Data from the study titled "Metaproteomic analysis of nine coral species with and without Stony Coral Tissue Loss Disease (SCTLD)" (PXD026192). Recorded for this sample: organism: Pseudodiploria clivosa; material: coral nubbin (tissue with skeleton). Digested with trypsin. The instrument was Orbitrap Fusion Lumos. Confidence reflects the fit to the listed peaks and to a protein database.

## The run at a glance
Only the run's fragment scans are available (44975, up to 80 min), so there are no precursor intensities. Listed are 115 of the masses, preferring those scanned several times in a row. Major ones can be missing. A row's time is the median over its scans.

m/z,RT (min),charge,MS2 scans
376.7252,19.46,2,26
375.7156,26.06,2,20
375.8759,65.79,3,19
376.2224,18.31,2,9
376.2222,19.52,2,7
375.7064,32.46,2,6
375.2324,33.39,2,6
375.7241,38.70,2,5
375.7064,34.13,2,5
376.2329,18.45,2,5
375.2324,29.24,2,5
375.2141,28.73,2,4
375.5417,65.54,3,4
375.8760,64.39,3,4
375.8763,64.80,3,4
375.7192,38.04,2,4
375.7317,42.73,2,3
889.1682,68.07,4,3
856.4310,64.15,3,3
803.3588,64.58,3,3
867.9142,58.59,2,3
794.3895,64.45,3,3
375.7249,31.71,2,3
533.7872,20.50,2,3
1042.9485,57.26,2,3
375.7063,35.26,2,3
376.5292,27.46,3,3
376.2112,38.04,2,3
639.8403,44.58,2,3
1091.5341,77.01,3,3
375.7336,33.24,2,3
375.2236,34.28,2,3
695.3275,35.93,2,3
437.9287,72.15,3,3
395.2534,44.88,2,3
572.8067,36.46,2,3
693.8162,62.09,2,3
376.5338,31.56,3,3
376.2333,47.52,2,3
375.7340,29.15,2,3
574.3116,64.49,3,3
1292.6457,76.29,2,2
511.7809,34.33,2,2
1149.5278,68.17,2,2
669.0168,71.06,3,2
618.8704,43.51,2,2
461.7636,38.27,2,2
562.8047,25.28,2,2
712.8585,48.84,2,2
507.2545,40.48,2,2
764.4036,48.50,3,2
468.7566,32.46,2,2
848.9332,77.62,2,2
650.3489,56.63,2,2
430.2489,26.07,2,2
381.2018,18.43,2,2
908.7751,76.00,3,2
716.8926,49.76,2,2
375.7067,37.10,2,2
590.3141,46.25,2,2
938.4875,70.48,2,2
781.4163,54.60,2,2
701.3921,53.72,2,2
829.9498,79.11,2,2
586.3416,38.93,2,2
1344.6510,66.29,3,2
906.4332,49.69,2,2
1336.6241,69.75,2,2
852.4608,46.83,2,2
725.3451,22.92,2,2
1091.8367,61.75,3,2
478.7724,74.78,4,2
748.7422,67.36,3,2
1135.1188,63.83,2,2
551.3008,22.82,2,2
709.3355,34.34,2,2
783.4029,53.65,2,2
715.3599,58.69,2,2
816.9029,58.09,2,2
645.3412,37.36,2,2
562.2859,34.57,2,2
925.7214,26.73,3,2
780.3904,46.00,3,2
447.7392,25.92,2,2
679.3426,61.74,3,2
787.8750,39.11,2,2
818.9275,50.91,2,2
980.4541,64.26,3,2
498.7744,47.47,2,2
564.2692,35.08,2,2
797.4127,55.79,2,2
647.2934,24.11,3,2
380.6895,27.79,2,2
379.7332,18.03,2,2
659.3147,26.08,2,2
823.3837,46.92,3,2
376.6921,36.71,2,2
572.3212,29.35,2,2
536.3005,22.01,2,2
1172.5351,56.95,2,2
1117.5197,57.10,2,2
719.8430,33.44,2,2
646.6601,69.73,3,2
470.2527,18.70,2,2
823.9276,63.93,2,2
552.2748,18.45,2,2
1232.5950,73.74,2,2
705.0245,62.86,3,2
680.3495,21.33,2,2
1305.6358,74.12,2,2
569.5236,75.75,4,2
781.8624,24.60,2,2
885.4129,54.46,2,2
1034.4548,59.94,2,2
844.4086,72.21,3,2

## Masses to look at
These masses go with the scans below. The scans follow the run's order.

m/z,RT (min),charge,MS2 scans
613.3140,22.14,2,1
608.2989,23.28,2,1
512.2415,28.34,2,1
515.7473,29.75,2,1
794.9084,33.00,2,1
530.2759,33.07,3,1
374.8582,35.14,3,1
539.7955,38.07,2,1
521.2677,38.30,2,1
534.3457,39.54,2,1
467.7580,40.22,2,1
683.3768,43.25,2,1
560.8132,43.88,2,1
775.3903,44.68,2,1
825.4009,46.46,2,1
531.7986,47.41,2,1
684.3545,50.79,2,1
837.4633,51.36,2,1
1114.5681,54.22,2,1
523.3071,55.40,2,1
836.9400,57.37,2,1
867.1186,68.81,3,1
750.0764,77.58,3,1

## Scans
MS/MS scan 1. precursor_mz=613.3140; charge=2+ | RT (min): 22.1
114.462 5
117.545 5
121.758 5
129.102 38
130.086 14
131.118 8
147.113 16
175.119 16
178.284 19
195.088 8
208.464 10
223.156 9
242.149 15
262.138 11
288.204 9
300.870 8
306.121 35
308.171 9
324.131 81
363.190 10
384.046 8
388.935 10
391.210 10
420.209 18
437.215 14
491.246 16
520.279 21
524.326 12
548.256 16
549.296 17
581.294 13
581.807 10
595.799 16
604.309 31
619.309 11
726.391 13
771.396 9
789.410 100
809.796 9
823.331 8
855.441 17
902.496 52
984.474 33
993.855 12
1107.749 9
Best hit: EGHIGLQAGTN(deam)K
Posterior probability: 99%
Close rivals: nothing close
Annotated peaks: 129.102 [y1-H2O], 130.086 [y1-NH3], 147.113 [y1], 195.088 [int. GH], 242.149 [int. LQ], 262.138 [y2], 306.121 [b3-H2O], 308.171 [int. GHI], 324.131 [b3], 363.190 [y3], 420.209 [y4], 437.215 [b4], 491.246 [y5], 520.279 [y10 2+], 604.309 [precursor-H2O 2+], 619.309 [y6], 771.396 [y8-H2O], 789.410 [y8], 902.496 [y9]

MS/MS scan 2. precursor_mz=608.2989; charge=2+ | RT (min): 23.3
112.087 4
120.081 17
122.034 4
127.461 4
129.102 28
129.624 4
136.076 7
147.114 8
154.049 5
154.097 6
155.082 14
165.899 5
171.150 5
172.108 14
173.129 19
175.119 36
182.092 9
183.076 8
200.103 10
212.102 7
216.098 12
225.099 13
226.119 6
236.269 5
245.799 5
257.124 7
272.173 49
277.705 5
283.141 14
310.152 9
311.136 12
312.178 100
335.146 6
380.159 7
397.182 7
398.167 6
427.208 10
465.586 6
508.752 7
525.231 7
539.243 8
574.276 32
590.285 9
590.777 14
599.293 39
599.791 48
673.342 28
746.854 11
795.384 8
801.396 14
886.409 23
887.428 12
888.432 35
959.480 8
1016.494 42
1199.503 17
Best hit: QAGASEVFNHR
Posterior probability: 99%
Close rivals: nothing close
Annotated peaks: 112.087 [imm. R-NH3], 120.081 [imm. F], 172.108 [a2], 175.119 [y1], 182.092 [b2-H2O], 183.076 [b2-NH3], 200.103 [b2], 216.098 [int. GAS], 257.124 [b3], 310.152 [b4-H2O], 311.136 [b4-NH3], 312.178 [y2], 397.182 [b5-H2O], 398.167 [b5-NH3], 508.752 [y9 2+], 599.293 [precursor-H2O 2+], 599.791 [precursor-NH3 2+], 801.396 [y6], 886.409 [b9-H2O], 888.432 [y7], 959.480 [y8], 1016.494 [y9]

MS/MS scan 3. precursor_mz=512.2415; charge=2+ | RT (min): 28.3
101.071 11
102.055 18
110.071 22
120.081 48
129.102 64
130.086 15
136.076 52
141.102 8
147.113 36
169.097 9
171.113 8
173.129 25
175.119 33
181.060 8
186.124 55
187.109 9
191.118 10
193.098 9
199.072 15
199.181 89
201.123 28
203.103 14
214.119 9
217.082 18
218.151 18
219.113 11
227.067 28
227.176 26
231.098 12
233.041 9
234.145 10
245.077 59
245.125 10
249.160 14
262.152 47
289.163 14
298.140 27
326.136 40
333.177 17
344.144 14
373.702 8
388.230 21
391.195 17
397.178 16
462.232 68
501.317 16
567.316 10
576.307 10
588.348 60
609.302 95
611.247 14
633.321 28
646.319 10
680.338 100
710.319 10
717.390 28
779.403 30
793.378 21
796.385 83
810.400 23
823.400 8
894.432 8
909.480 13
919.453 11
Best hit: EDVAFAESR
Posterior probability: 99%
Close rivals: nothing close
Annotated peaks: 102.055 [a1], 120.081 [imm. F], 175.119 [y1], 217.082 [a2], 227.067 [b2-H2O], 245.077 [b2], 245.125 [y2-NH3], 262.152 [y2], 326.136 [b3-H2O], 344.144 [b3], 391.195 [y3], 397.178 [b4-H2O], 462.232 [y4], 609.302 [y5], 680.338 [y6], 779.403 [y7], 894.432 [y8]

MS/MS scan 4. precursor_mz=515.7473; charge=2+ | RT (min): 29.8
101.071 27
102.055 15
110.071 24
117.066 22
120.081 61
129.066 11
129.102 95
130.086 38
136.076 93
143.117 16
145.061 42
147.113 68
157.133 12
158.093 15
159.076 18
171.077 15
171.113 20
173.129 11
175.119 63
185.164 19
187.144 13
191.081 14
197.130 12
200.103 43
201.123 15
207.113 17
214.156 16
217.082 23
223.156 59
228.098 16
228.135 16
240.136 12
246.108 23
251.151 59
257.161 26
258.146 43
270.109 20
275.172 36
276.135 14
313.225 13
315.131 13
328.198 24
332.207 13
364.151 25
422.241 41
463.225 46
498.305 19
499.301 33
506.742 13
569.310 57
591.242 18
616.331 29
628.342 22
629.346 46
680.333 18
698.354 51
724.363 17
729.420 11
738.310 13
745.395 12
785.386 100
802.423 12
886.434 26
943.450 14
Best hit: SGTSEFFQK
Posterior probability: 99%
Close rivals: nothing close
Annotated peaks: 101.071 [imm. Q], 102.055 [imm. E], 117.066 [a2], 120.081 [imm. F], 129.102 [y1-H2O], 130.086 [y1-NH3], 145.061 [b2], 147.113 [y1], 159.076 [int. GT], 217.082 [int. SE], 228.098 [b3-H2O], 246.108 [b3], 257.161 [y2-H2O], 258.146 [y2-NH3], 275.172 [y2], 276.135 [int. FQ], 315.131 [b4-H2O], 364.151 [int. SEF], 422.241 [y3], 463.225 [y8-H2O 2+], 506.742 [precursor-H2O 2+], 569.310 [y4], 591.242 [b6-H2O], 698.354 [y5], 738.310 [b7-H2O], 785.386 [y6], 886.434 [y7], 943.450 [y8]

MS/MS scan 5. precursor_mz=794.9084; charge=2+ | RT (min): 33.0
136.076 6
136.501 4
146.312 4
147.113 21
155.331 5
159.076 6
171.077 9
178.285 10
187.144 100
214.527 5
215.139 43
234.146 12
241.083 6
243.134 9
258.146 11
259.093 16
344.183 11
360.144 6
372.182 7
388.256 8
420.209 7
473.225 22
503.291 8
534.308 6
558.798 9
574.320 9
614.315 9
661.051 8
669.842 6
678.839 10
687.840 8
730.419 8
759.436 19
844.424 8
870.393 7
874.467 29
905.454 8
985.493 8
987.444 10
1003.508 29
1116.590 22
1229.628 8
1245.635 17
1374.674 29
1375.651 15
Best hit: TIEELEDGKADLQK
Posterior probability: 99%
Close rivals: nothing close
Annotated peaks: 147.113 [y1], 187.144 [a2], 215.139 [b2], 241.083 [int. EE-H2O], 243.134 [int. IE], 258.146 [y2-NH3], 259.093 [int. EE], 344.183 [b3], 388.256 [y3], 473.225 [b4], 558.798 [y10 2+], 574.320 [y5], 614.315 [y11-H2O 2+], 678.839 [y12-H2O 2+], 687.840 [y12 2+], 759.436 [y7], 874.467 [y8], 985.493 [y9-H2O], 1003.508 [y9], 1116.590 [y10], 1245.635 [y11], 1374.674 [y12]

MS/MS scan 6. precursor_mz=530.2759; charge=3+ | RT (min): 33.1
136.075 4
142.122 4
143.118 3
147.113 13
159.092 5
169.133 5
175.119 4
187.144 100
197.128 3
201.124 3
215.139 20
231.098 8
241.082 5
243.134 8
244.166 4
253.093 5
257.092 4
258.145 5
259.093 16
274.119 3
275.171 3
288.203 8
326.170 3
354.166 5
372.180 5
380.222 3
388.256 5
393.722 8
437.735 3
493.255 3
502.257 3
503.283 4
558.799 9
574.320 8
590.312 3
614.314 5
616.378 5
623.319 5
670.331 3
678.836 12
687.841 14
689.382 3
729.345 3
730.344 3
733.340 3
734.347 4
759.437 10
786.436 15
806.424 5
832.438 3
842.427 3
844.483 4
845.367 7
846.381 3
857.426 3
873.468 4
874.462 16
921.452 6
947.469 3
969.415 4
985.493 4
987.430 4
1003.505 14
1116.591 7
Same neutral mass as scan 5, in a different charge state and at about the same time. Shared peaks include that scan's y3, y5, y7, y8, y9, y10, y10 2+ and y12 2+.
Best hit: TIEELEDGKADLQK
Posterior probability: 99%
Close rivals: nothing close
Annotated peaks: 147.113 [y1], 187.144 [a2], 197.128 [b2-H2O], 215.139 [b2], 231.098 [int. EE-CO], 241.082 [int. EE-H2O], 243.134 [int. IE], 258.145 [y2-NH3], 259.093 [int. EE], 275.171 [y2], 326.170 [b3-H2O], 380.222 [y7 2+], 388.256 [y3], 437.735 [y8 2+], 493.255 [y9-H2O 2+], 502.257 [y9 2+], 503.283 [y4], 558.799 [y10 2+], 574.320 [y5], 614.314 [y11-H2O 2+], 623.319 [y11 2+], 678.836 [y12-H2O 2+], 687.841 [y12 2+], 759.437 [y7], 874.462 [y8], 985.493 [y9-H2O], 1003.505 [y9], 1116.591 [y10]

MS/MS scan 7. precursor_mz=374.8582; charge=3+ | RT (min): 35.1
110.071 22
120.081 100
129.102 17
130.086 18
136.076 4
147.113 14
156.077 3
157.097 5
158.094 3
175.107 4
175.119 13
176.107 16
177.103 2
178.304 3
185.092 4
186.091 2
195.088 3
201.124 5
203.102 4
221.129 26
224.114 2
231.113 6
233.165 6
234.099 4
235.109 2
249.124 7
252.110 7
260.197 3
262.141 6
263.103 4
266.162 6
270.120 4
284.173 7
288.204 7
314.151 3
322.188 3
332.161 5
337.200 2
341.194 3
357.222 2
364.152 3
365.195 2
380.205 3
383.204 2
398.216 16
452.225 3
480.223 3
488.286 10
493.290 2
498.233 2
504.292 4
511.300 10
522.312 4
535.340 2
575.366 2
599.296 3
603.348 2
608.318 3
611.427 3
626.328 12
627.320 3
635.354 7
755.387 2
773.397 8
Best hit: FTTFDLGGHK
Posterior probability: 99%
Close rivals: nothing close
Annotated peaks: 110.071 [imm. H], 120.081 [imm. F], 129.102 [y1-H2O], 130.086 [y1-NH3], 147.113 [y1], 175.107 [int. TT-CO], 185.092 [int. TT-H2O], 195.088 [int. GH], 203.102 [int. TT], 221.129 [a2], 231.113 [b2-H2O], 235.109 [int. FD-CO], 249.124 [b2], 252.110 [int. GGH], 263.103 [int. FD], 266.162 [y2-H2O], 284.173 [y2], 332.161 [b3-H2O], 341.194 [y3], 364.152 [int. TFD], 365.195 [int. LGGH], 380.205 [y4-H2O], 398.216 [y4], 511.300 [y5], 608.318 [y6-H2O], 626.328 [y6], 755.387 [y7-H2O], 773.397 [y7]

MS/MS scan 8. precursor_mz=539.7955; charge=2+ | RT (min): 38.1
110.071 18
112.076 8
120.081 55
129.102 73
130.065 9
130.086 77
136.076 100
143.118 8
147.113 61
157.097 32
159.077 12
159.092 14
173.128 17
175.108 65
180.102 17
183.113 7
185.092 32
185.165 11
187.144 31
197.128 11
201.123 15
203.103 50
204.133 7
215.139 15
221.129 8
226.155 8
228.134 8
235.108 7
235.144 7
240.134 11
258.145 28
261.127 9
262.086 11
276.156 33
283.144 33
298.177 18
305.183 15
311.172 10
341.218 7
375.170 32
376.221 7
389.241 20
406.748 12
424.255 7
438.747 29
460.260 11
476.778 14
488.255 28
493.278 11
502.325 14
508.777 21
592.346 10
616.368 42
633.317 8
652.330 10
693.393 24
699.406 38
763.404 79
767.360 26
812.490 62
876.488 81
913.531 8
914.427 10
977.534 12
Best hit: TTLM(ox)NLIEK
Posterior probability: 99%
Close rivals: nothing close
Annotated peaks: 129.102 [y1-H2O], 130.086 [y1-NH3], 147.113 [y1], 175.108 [a2], 185.092 [b2-H2O], 187.144 [int. TL-CO], 197.128 [int. TL-H2O], 203.103 [b2], 215.139 [int. TL], 228.134 [int. NL], 258.145 [y2-H2O], 261.127 [int. LM(ox)], 262.086 [int. M(ox)N], 276.156 [y2], 298.177 [b3-H2O], 341.218 [int. NLI], 375.170 [int. LM(ox)N], 389.241 [y3], 406.748 [y7-CH4SO 2+], 438.747 [y7 2+], 488.255 [int. LM(ox)NL], 502.325 [y4], 616.368 [y5], 699.406 [y6-CH4SO], 763.404 [y6], 812.490 [y7-CH4SO], 876.488 [y7], 977.534 [y8]

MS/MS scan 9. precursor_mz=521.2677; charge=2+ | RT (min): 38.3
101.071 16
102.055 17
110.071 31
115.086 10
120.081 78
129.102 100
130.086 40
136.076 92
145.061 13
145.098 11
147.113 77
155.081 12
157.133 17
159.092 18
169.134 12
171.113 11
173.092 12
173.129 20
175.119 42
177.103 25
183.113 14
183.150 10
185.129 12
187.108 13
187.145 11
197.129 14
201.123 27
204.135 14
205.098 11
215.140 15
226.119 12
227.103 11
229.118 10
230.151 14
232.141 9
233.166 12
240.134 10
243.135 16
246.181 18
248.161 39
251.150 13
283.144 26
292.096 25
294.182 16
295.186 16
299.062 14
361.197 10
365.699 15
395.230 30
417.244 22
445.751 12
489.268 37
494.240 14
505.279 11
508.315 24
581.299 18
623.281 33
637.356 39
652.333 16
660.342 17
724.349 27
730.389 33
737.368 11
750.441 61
Best hit: SGM(ox)LEIFTK
Posterior probability: 99%
Close rivals: nothing close
Annotated peaks: 102.055 [imm. E], 120.081 [imm. F], 129.102 [y1-H2O], 130.086 [y1-NH3], 145.061 [b2], 147.113 [y1], 230.151 [y2-H2O], 248.161 [y2], 292.096 [b3], 395.230 [y3], 489.268 [precursor-CH4SO 2+], 508.315 [y4], 637.356 [y5], 750.441 [y6]

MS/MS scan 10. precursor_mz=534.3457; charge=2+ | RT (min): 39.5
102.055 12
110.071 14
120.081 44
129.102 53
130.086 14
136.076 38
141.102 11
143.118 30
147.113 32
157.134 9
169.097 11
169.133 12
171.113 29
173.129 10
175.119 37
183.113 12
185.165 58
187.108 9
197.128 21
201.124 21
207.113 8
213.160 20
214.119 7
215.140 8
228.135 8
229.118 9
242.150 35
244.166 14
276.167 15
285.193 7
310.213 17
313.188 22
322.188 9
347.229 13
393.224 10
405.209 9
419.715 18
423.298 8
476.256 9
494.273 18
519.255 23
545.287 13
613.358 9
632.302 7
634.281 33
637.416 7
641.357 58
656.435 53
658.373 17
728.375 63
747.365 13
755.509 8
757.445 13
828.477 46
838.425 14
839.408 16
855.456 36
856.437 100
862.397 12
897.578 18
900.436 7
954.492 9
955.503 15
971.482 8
Best hit: VAAAVPVIISK
Posterior probability: 99%
Close rivals: nothing close
Annotated peaks: 129.102 [y1-H2O], 130.086 [y1-NH3], 143.118 [a2], 147.113 [y1], 171.113 [b2], 242.150 [b3], 285.193 [a4], 313.188 [b4], 347.229 [y3], 656.435 [y6], 755.509 [y7], 897.578 [y9]

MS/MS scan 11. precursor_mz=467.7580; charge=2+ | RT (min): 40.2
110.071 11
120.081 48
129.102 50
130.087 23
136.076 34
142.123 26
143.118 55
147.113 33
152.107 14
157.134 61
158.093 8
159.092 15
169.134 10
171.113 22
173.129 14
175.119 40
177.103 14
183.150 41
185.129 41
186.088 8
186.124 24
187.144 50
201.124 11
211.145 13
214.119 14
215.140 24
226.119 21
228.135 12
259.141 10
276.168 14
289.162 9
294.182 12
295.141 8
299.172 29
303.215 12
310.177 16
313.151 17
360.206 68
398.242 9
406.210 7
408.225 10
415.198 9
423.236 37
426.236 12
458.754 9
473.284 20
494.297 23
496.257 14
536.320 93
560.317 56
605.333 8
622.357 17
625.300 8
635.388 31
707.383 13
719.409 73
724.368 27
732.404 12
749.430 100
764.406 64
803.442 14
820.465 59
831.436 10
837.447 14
Best hit: GLGFSIAGGR
Posterior probability: 99%
Close rivals: nothing close
Annotated peaks: 120.081 [imm. F], 143.118 [a2], 158.093 [y1-NH3], 171.113 [b2], 175.119 [y1], 186.088 [int. AGG], 228.135 [b3], 289.162 [y3], 458.754 [precursor-H2O 2+], 473.284 [y5], 560.317 [y6], 707.383 [y7], 764.406 [y8]
Probably mixed in: LANVLFTR (2+), giving 185.129 [b2], 276.168 [y2], 299.172 [b3], 398.242 [b4], 423.236 [y3], 536.320 [y4], 635.388 [y5], 749.430 [y6], 820.465 [y7]

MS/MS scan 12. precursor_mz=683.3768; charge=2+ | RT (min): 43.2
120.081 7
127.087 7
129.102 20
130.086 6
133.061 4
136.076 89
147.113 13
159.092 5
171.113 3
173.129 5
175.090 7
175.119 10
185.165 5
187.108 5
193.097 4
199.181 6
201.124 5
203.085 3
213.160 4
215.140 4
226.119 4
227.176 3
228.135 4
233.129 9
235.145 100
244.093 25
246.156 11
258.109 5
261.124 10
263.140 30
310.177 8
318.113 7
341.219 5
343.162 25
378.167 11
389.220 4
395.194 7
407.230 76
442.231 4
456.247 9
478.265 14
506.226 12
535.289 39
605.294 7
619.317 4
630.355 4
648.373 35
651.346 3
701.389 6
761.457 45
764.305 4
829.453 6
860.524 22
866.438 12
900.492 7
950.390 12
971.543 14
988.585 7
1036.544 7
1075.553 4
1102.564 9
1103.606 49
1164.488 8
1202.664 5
Best hit: YVDQVIIGAPYK
Posterior probability: 99%
Close rivals: nothing close
Annotated peaks: 129.102 [y1-H2O], 130.086 [y1-NH3], 136.076 [imm. Y], 147.113 [y1], 171.113 [int. IG], 185.165 [int. VI-CO], 199.181 [int. II-CO], 213.160 [int. VI], 226.119 [int. GAP], 227.176 [int. II], 228.135 [int. QV], 233.129 [int. PY-CO], 235.145 [a2], 244.093 [int. DQ], 261.124 [int. PY], 263.140 [b2], 310.177 [y2], 341.219 [int. QVI], 343.162 [int. VDQ], 378.167 [b3], 389.220 [y3-H2O], 407.230 [y3], 442.231 [int. VDQV], 456.247 [int. DQVI], 478.265 [y4], 506.226 [b4], 535.289 [y5], 605.294 [b5], 648.373 [y6], 761.457 [y7], 860.524 [y8], 988.585 [y9], 1103.606 [y10]

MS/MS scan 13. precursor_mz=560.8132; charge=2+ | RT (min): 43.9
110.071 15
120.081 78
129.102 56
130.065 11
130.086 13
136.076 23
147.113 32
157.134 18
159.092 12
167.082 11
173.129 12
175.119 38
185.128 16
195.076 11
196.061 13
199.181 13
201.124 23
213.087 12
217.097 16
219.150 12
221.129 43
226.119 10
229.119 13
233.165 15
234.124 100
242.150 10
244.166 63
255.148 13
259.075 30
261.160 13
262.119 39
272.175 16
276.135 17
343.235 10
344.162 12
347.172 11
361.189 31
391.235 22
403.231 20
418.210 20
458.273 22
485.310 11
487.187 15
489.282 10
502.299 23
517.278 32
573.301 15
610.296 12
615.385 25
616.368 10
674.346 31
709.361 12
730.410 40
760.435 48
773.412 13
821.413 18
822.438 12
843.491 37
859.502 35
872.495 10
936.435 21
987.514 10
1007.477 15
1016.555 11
Best hit: NFVFQAAVPK
Posterior probability: 99%
Close rivals: nothing close
Annotated peaks: 120.081 [imm. F], 129.102 [y1-H2O], 130.086 [y1-NH3], 147.113 [y1], 234.124 [a2], 242.150 [int. AAV], 244.166 [y2], 262.119 [b2], 343.235 [y3], 344.162 [b3-NH3], 347.172 [int. FQA], 361.189 [b3], 418.210 [int. FQAA], 485.310 [y5], 760.435 [y7], 859.502 [y8]

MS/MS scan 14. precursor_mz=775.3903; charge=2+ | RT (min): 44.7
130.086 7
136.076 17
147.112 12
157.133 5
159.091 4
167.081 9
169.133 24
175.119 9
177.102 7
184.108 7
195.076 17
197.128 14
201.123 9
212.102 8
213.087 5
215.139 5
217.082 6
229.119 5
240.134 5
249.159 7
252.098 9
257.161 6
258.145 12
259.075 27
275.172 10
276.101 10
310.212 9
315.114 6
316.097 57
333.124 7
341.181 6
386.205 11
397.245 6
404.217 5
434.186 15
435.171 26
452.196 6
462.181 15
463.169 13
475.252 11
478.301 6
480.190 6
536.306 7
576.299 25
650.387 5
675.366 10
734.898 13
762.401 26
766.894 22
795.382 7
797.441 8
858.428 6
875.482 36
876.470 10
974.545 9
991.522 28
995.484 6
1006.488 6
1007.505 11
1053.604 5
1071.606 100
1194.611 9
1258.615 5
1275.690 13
Best hit: (pyro)-QM(ox)GYPVLSVTAEQK
Posterior probability: 90%
Close rivals: nothing close
Annotated peaks: 130.086 [y1-NH3], 136.076 [imm. Y], 147.112 [y1], 169.133 [int. PV-CO], 195.076 [b2-CH4SO], 197.128 [int. PV], 201.123 [int. LS], 252.098 [b3-CH4SO], 257.161 [y2-H2O], 258.145 [y2-NH3], 259.075 [b2], 275.172 [y2], 310.212 [int. PVL], 316.097 [b3], 386.205 [y3-H2O], 397.245 [int. PVLS], 404.217 [y3], 475.252 [y4], 536.306 [y10 2+], 576.299 [y5], 675.366 [y6], 762.401 [y7], 875.482 [y8], 974.545 [y9], 1053.604 [y10-H2O], 1071.606 [y10]

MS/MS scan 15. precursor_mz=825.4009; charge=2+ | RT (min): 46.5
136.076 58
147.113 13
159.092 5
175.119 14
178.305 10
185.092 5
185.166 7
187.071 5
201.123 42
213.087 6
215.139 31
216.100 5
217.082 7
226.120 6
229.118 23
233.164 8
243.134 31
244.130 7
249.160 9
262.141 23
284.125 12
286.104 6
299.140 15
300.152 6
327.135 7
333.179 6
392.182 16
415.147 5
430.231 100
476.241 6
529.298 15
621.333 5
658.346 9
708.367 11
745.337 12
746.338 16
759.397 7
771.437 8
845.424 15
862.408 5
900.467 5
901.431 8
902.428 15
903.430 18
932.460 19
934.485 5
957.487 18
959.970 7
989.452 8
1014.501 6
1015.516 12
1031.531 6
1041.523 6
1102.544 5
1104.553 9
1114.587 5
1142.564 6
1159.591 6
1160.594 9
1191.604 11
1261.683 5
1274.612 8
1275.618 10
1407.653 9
Best hit: IETDSFGELQ(deam)VPADK
Posterior probability: 99%
Close rivals: nothing close
Annotated peaks: 147.113 [y1], 215.139 [a2], 243.134 [b2], 244.130 [y2-H2O], 262.141 [y2], 284.125 [int. PAD], 333.179 [y3], 430.231 [y4], 529.298 [y5], 658.346 [y6], 771.437 [y7], 900.467 [y8], 957.487 [y9], 1104.553 [y10], 1191.604 [y11], 1407.653 [y13]

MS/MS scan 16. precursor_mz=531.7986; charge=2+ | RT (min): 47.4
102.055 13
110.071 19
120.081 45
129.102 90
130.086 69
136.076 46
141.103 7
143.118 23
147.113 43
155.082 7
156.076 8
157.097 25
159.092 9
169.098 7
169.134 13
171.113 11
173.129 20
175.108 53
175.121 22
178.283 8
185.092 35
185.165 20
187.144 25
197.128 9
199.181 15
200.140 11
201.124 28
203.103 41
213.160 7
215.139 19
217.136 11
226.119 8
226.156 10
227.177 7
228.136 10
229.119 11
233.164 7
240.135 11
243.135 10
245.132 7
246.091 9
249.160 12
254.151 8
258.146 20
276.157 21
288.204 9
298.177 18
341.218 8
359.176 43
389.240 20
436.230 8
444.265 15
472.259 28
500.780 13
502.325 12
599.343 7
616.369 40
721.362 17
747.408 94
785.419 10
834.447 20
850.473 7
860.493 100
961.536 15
Against scan 8, the neutral mass is about 15.99 Da lighter. The peaks in common include that scan's b2, y1, y2, y3, y4 and y5. Shifted by that mass: that scan's y6 to 747.408, y7 to 860.493, y8 to 961.536.
Best hit: TTLMNLIEK
Posterior probability: 99%
Close rivals: nothing close
Annotated peaks: 102.055 [imm. E], 129.102 [y1-H2O], 130.086 [y1-NH3], 147.113 [y1], 175.108 [a2], 185.092 [b2-H2O], 187.144 [int. TL-CO], 197.128 [int. TL-H2O], 199.181 [int. LI-CO], 200.140 [int. NL-CO], 203.103 [b2], 215.139 [int. TL], 217.136 [int. LM-CO], 227.177 [int. LI], 228.136 [int. NL], 243.135 [int. IE], 245.132 [int. LM], 246.091 [int. MN], 258.146 [y2-H2O], 276.157 [y2], 298.177 [b3-H2O], 341.218 [int. NLI], 359.176 [int. LMN], 389.240 [y3], 472.259 [int. LMNL], 502.325 [y4], 599.343 [y5-NH3], 616.369 [y5], 747.408 [y6], 860.493 [y7], 961.536 [y8]

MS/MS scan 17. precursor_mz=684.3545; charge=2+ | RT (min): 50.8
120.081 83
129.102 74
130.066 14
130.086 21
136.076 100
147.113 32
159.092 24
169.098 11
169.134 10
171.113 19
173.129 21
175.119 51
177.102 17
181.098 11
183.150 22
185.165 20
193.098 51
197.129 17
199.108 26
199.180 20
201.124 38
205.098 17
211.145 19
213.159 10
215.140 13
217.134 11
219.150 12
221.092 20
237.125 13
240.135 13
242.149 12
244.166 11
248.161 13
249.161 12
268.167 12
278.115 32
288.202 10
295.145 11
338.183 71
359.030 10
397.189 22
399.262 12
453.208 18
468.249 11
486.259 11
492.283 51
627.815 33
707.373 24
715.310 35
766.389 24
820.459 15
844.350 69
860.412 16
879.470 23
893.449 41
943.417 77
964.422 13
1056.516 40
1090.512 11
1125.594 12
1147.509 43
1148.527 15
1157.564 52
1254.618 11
Best hit: LPTYWNTPFTK
Posterior probability: 99%
Close rivals: nothing close
Annotated peaks: 120.081 [imm. F], 129.102 [y1-H2O], 130.086 [y1-NH3], 136.076 [imm. Y], 147.113 [y1], 159.092 [imm. W], 183.150 [a2], 211.145 [b2], 248.161 [y2], 492.283 [y4], 627.815 [y10 2+], 707.373 [y6], 893.449 [y7], 1056.516 [y8], 1157.564 [y9], 1254.618 [y10]
Probably mixed in: GYGFVEFDDYR (2+), giving 175.119 [y1], 221.092 [b2], 278.115 [b3], 338.183 [y2], 453.208 [y3], 715.310 [y5], 844.350 [y6], 943.417 [y7], 1147.509 [y9]

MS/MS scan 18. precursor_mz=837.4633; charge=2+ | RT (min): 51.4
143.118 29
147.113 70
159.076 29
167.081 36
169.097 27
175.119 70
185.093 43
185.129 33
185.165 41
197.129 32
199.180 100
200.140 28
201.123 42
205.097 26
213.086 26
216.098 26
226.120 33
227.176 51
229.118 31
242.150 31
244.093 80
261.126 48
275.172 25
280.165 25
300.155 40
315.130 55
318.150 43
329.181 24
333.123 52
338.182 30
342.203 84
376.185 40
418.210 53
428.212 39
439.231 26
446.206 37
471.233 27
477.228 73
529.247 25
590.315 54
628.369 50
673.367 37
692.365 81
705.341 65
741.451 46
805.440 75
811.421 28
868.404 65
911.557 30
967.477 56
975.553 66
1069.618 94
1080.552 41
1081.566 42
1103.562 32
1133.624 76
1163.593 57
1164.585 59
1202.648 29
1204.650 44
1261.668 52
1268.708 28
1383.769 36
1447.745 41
Best hit: ILDAGAGTGIIGEM(ox)LVK
Posterior probability: 99%
Close rivals: nothing close
Annotated peaks: 147.113 [y1], 199.180 [a2], 216.098 [int. GTG], 227.176 [b2], 244.093 [int. DAG], 300.155 [int. LDA], 315.130 [int. DAGA], 329.181 [int. GTGI], 342.203 [b3], 628.369 [y6-CH4SO], 692.365 [y6], 741.451 [y7-CH4SO], 805.440 [y7], 911.557 [y9-CH4SO], 975.553 [y9], 1069.618 [y11-CH4SO], 1133.624 [y11], 1204.650 [y12], 1261.668 [y13], 1447.745 [y15]

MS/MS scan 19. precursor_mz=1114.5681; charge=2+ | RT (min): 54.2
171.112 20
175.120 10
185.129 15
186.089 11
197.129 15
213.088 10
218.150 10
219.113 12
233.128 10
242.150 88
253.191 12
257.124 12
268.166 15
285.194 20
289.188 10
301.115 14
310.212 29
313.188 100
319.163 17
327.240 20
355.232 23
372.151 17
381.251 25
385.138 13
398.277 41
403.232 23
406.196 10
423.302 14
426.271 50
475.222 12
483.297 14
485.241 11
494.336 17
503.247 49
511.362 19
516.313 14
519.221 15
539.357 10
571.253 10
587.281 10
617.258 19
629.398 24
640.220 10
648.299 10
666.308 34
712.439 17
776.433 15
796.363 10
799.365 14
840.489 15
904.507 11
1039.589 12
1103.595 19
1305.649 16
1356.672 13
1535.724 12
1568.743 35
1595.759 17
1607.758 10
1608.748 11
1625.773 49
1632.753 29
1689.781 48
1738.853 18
Best hit: LGALALGPDDSDAQQM(ox)LLNAAK
Posterior probability: 99%
Close rivals: nothing close
Annotated peaks: 171.112 [b2], 218.150 [y2], 242.150 [b3], 257.124 [int. NAA], 268.166 [int. LGP], 289.188 [y3], 313.188 [int. GALA], 327.240 [a4], 355.232 [b4], 385.138 [int. GPDD], 398.277 [a5], 403.232 [y4], 426.271 [b5], 511.362 [a6], 516.313 [y5], 539.357 [b6], 629.398 [y6], 712.439 [y7-CH4SO], 776.433 [y7], 840.489 [y8-CH4SO], 1039.589 [y10-CH4SO], 1103.595 [y10], 1305.649 [y12], 1356.672 [y13-CH4SO], 1625.773 [y16-CH4SO], 1632.753 [y15], 1689.781 [y16], 1738.853 [y17-CH4SO]

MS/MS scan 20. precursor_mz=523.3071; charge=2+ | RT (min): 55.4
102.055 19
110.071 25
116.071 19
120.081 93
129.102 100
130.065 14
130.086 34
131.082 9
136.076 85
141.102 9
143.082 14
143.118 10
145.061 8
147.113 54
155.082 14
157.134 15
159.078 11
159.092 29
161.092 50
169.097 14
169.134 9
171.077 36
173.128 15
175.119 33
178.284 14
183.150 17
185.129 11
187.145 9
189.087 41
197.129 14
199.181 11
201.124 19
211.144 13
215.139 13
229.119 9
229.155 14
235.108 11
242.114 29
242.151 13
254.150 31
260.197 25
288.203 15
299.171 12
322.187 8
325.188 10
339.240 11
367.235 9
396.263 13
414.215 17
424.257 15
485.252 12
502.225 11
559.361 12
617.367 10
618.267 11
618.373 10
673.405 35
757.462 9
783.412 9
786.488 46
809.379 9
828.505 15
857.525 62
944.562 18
Best hit: TSALNWLIK
Posterior probability: 99%
Close rivals: nothing close
Annotated peaks: 129.102 [y1-H2O], 130.086 [y1-NH3], 147.113 [y1], 159.092 [imm. W], 161.092 [a2], 171.077 [b2-H2O], 189.087 [b2], 242.114 [b3-H2O], 260.197 [y2], 299.171 [int. ALN], 414.215 [int. LNW], 485.252 [int. ALNW], 559.361 [y4], 673.405 [y5], 786.488 [y6], 857.525 [y7], 944.562 [y8]

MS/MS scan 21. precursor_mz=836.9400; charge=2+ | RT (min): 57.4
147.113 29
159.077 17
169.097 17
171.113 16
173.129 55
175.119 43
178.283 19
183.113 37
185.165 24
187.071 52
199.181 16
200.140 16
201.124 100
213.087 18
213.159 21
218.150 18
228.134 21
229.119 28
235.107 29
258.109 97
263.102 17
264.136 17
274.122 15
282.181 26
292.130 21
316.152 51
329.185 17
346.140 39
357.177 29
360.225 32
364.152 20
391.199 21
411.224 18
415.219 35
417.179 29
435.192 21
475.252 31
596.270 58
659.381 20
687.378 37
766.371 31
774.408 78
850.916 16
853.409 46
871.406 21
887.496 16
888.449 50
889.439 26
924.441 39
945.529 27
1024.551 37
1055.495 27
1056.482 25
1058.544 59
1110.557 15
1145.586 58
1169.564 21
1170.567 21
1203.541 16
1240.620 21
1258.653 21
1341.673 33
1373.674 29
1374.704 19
Best hit: VTVDLSGINN(deam)ALDAAAK
Posterior probability: 95%
Close rivals: nothing close
Annotated peaks: 147.113 [y1], 173.129 [a2], 183.113 [b2-H2O], 200.140 [y2-H2O], 201.124 [b2], 218.150 [y2], 258.109 [int. DAA], 282.181 [b3-H2O], 316.152 [int. TVD], 360.225 [y4], 415.219 [b4], 475.252 [y5], 659.381 [y7], 774.408 [y8], 871.406 [y9-NH3], 888.449 [y9], 1058.544 [y11], 1145.586 [y12], 1258.653 [y13], 1373.674 [y14]

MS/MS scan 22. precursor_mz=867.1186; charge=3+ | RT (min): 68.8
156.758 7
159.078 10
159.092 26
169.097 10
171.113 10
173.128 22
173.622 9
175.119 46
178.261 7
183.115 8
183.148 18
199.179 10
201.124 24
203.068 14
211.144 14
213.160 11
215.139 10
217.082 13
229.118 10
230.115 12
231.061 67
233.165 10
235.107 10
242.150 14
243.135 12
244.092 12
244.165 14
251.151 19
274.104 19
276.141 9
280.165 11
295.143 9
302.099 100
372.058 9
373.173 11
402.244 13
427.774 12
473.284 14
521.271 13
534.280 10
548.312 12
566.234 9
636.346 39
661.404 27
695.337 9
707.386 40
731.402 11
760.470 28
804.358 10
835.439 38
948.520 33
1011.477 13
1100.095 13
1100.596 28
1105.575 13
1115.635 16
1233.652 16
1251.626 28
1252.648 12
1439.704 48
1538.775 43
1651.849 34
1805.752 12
Best hit: DDAVPSLIHLVSTSSELQAYAVQR
Posterior probability: 99%
Close rivals: nothing close
Annotated peaks: 171.113 [int. AV], 173.128 [int. SL-CO], 175.119 [y1], 183.115 [int. SL-H2O], 201.124 [int. SL], 203.068 [a2], 213.160 [int. LV], 215.139 [int. EL-CO], 217.082 [int. SE], 231.061 [b2], 235.107 [int. AY], 242.150 [int. LQ], 243.135 [int. EL], 251.151 [int. IH], 274.104 [a3], 302.099 [b3], 402.244 [y3], 473.284 [y4], 636.346 [y5], 661.404 [int. PSLIHL], 707.386 [y6], 835.439 [y7], 948.520 [y8], 1100.095 [y20 2+], 1100.596 [y20 2+ M+1], 1233.652 [y23-H2O 2+], 1251.626 [y11], 1439.704 [y13], 1538.775 [y14], 1651.849 [b16]

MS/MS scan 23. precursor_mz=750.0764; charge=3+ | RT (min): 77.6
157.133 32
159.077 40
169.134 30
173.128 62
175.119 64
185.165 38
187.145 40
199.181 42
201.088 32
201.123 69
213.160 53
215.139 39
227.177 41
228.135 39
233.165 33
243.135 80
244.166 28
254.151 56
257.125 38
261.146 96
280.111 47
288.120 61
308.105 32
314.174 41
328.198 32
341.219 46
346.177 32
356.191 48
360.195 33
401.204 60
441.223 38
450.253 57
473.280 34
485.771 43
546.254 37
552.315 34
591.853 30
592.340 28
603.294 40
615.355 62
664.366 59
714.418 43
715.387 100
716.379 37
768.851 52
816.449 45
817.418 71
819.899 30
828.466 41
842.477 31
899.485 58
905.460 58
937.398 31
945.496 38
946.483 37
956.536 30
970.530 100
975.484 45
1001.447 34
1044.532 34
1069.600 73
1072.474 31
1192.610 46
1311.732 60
Best hit: VGAGAPVYLAAVLEYLSAEILE
Posterior probability: 90%
Close rivals: nothing close
Annotated peaks: 228.135 [b3], 243.135 [y2-H2O], 257.125 [int. GAGA], 261.146 [y2], 288.120 [int. SAE], 314.174 [int. AEI], 328.198 [a5], 356.191 [b5], 401.204 [int. LSAE], 473.280 [int. PVYL], 552.315 [b7], 615.355 [int. PVYLAA], 715.387 [b8], 828.466 [b9], 899.485 [b10], 970.530 [b11], 1069.600 [b12], 1311.732 [b14]

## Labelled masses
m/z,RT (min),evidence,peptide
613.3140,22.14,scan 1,EGHIGLQAGTN(deam)K
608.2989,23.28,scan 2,QAGASEVFNHR
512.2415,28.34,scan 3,EDVAFAESR
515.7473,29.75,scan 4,SGTSEFFQK
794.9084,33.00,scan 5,TIEELEDGKADLQK
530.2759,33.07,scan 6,TIEELEDGKADLQK
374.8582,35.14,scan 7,FTTFDLGGHK
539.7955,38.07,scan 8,TTLM(ox)NLIEK
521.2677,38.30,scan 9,SGM(ox)LEIFTK
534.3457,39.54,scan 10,VAAAVPVIISK
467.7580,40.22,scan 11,GLGFSIAGGR
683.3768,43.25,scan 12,YVDQVIIGAPYK
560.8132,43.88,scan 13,NFVFQAAVPK
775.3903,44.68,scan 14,(pyro)-QM(ox)GYPVLSVTAEQK
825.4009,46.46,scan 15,IETDSFGELQ(deam)VPADK
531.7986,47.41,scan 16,TTLMNLIEK
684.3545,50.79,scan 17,LPTYWNTPFTK
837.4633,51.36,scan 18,ILDAGAGTGIIGEM(ox)LVK
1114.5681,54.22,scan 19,LGALALGPDDSDAQQM(ox)LLNAAK
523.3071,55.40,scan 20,TSALNWLIK
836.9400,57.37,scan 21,VTVDLSGINN(deam)ALDAAAK
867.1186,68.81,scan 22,DDAVPSLIHLVSTSSELQAYAVQR
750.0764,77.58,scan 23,VGAGAPVYLAAVLEYLSAEILE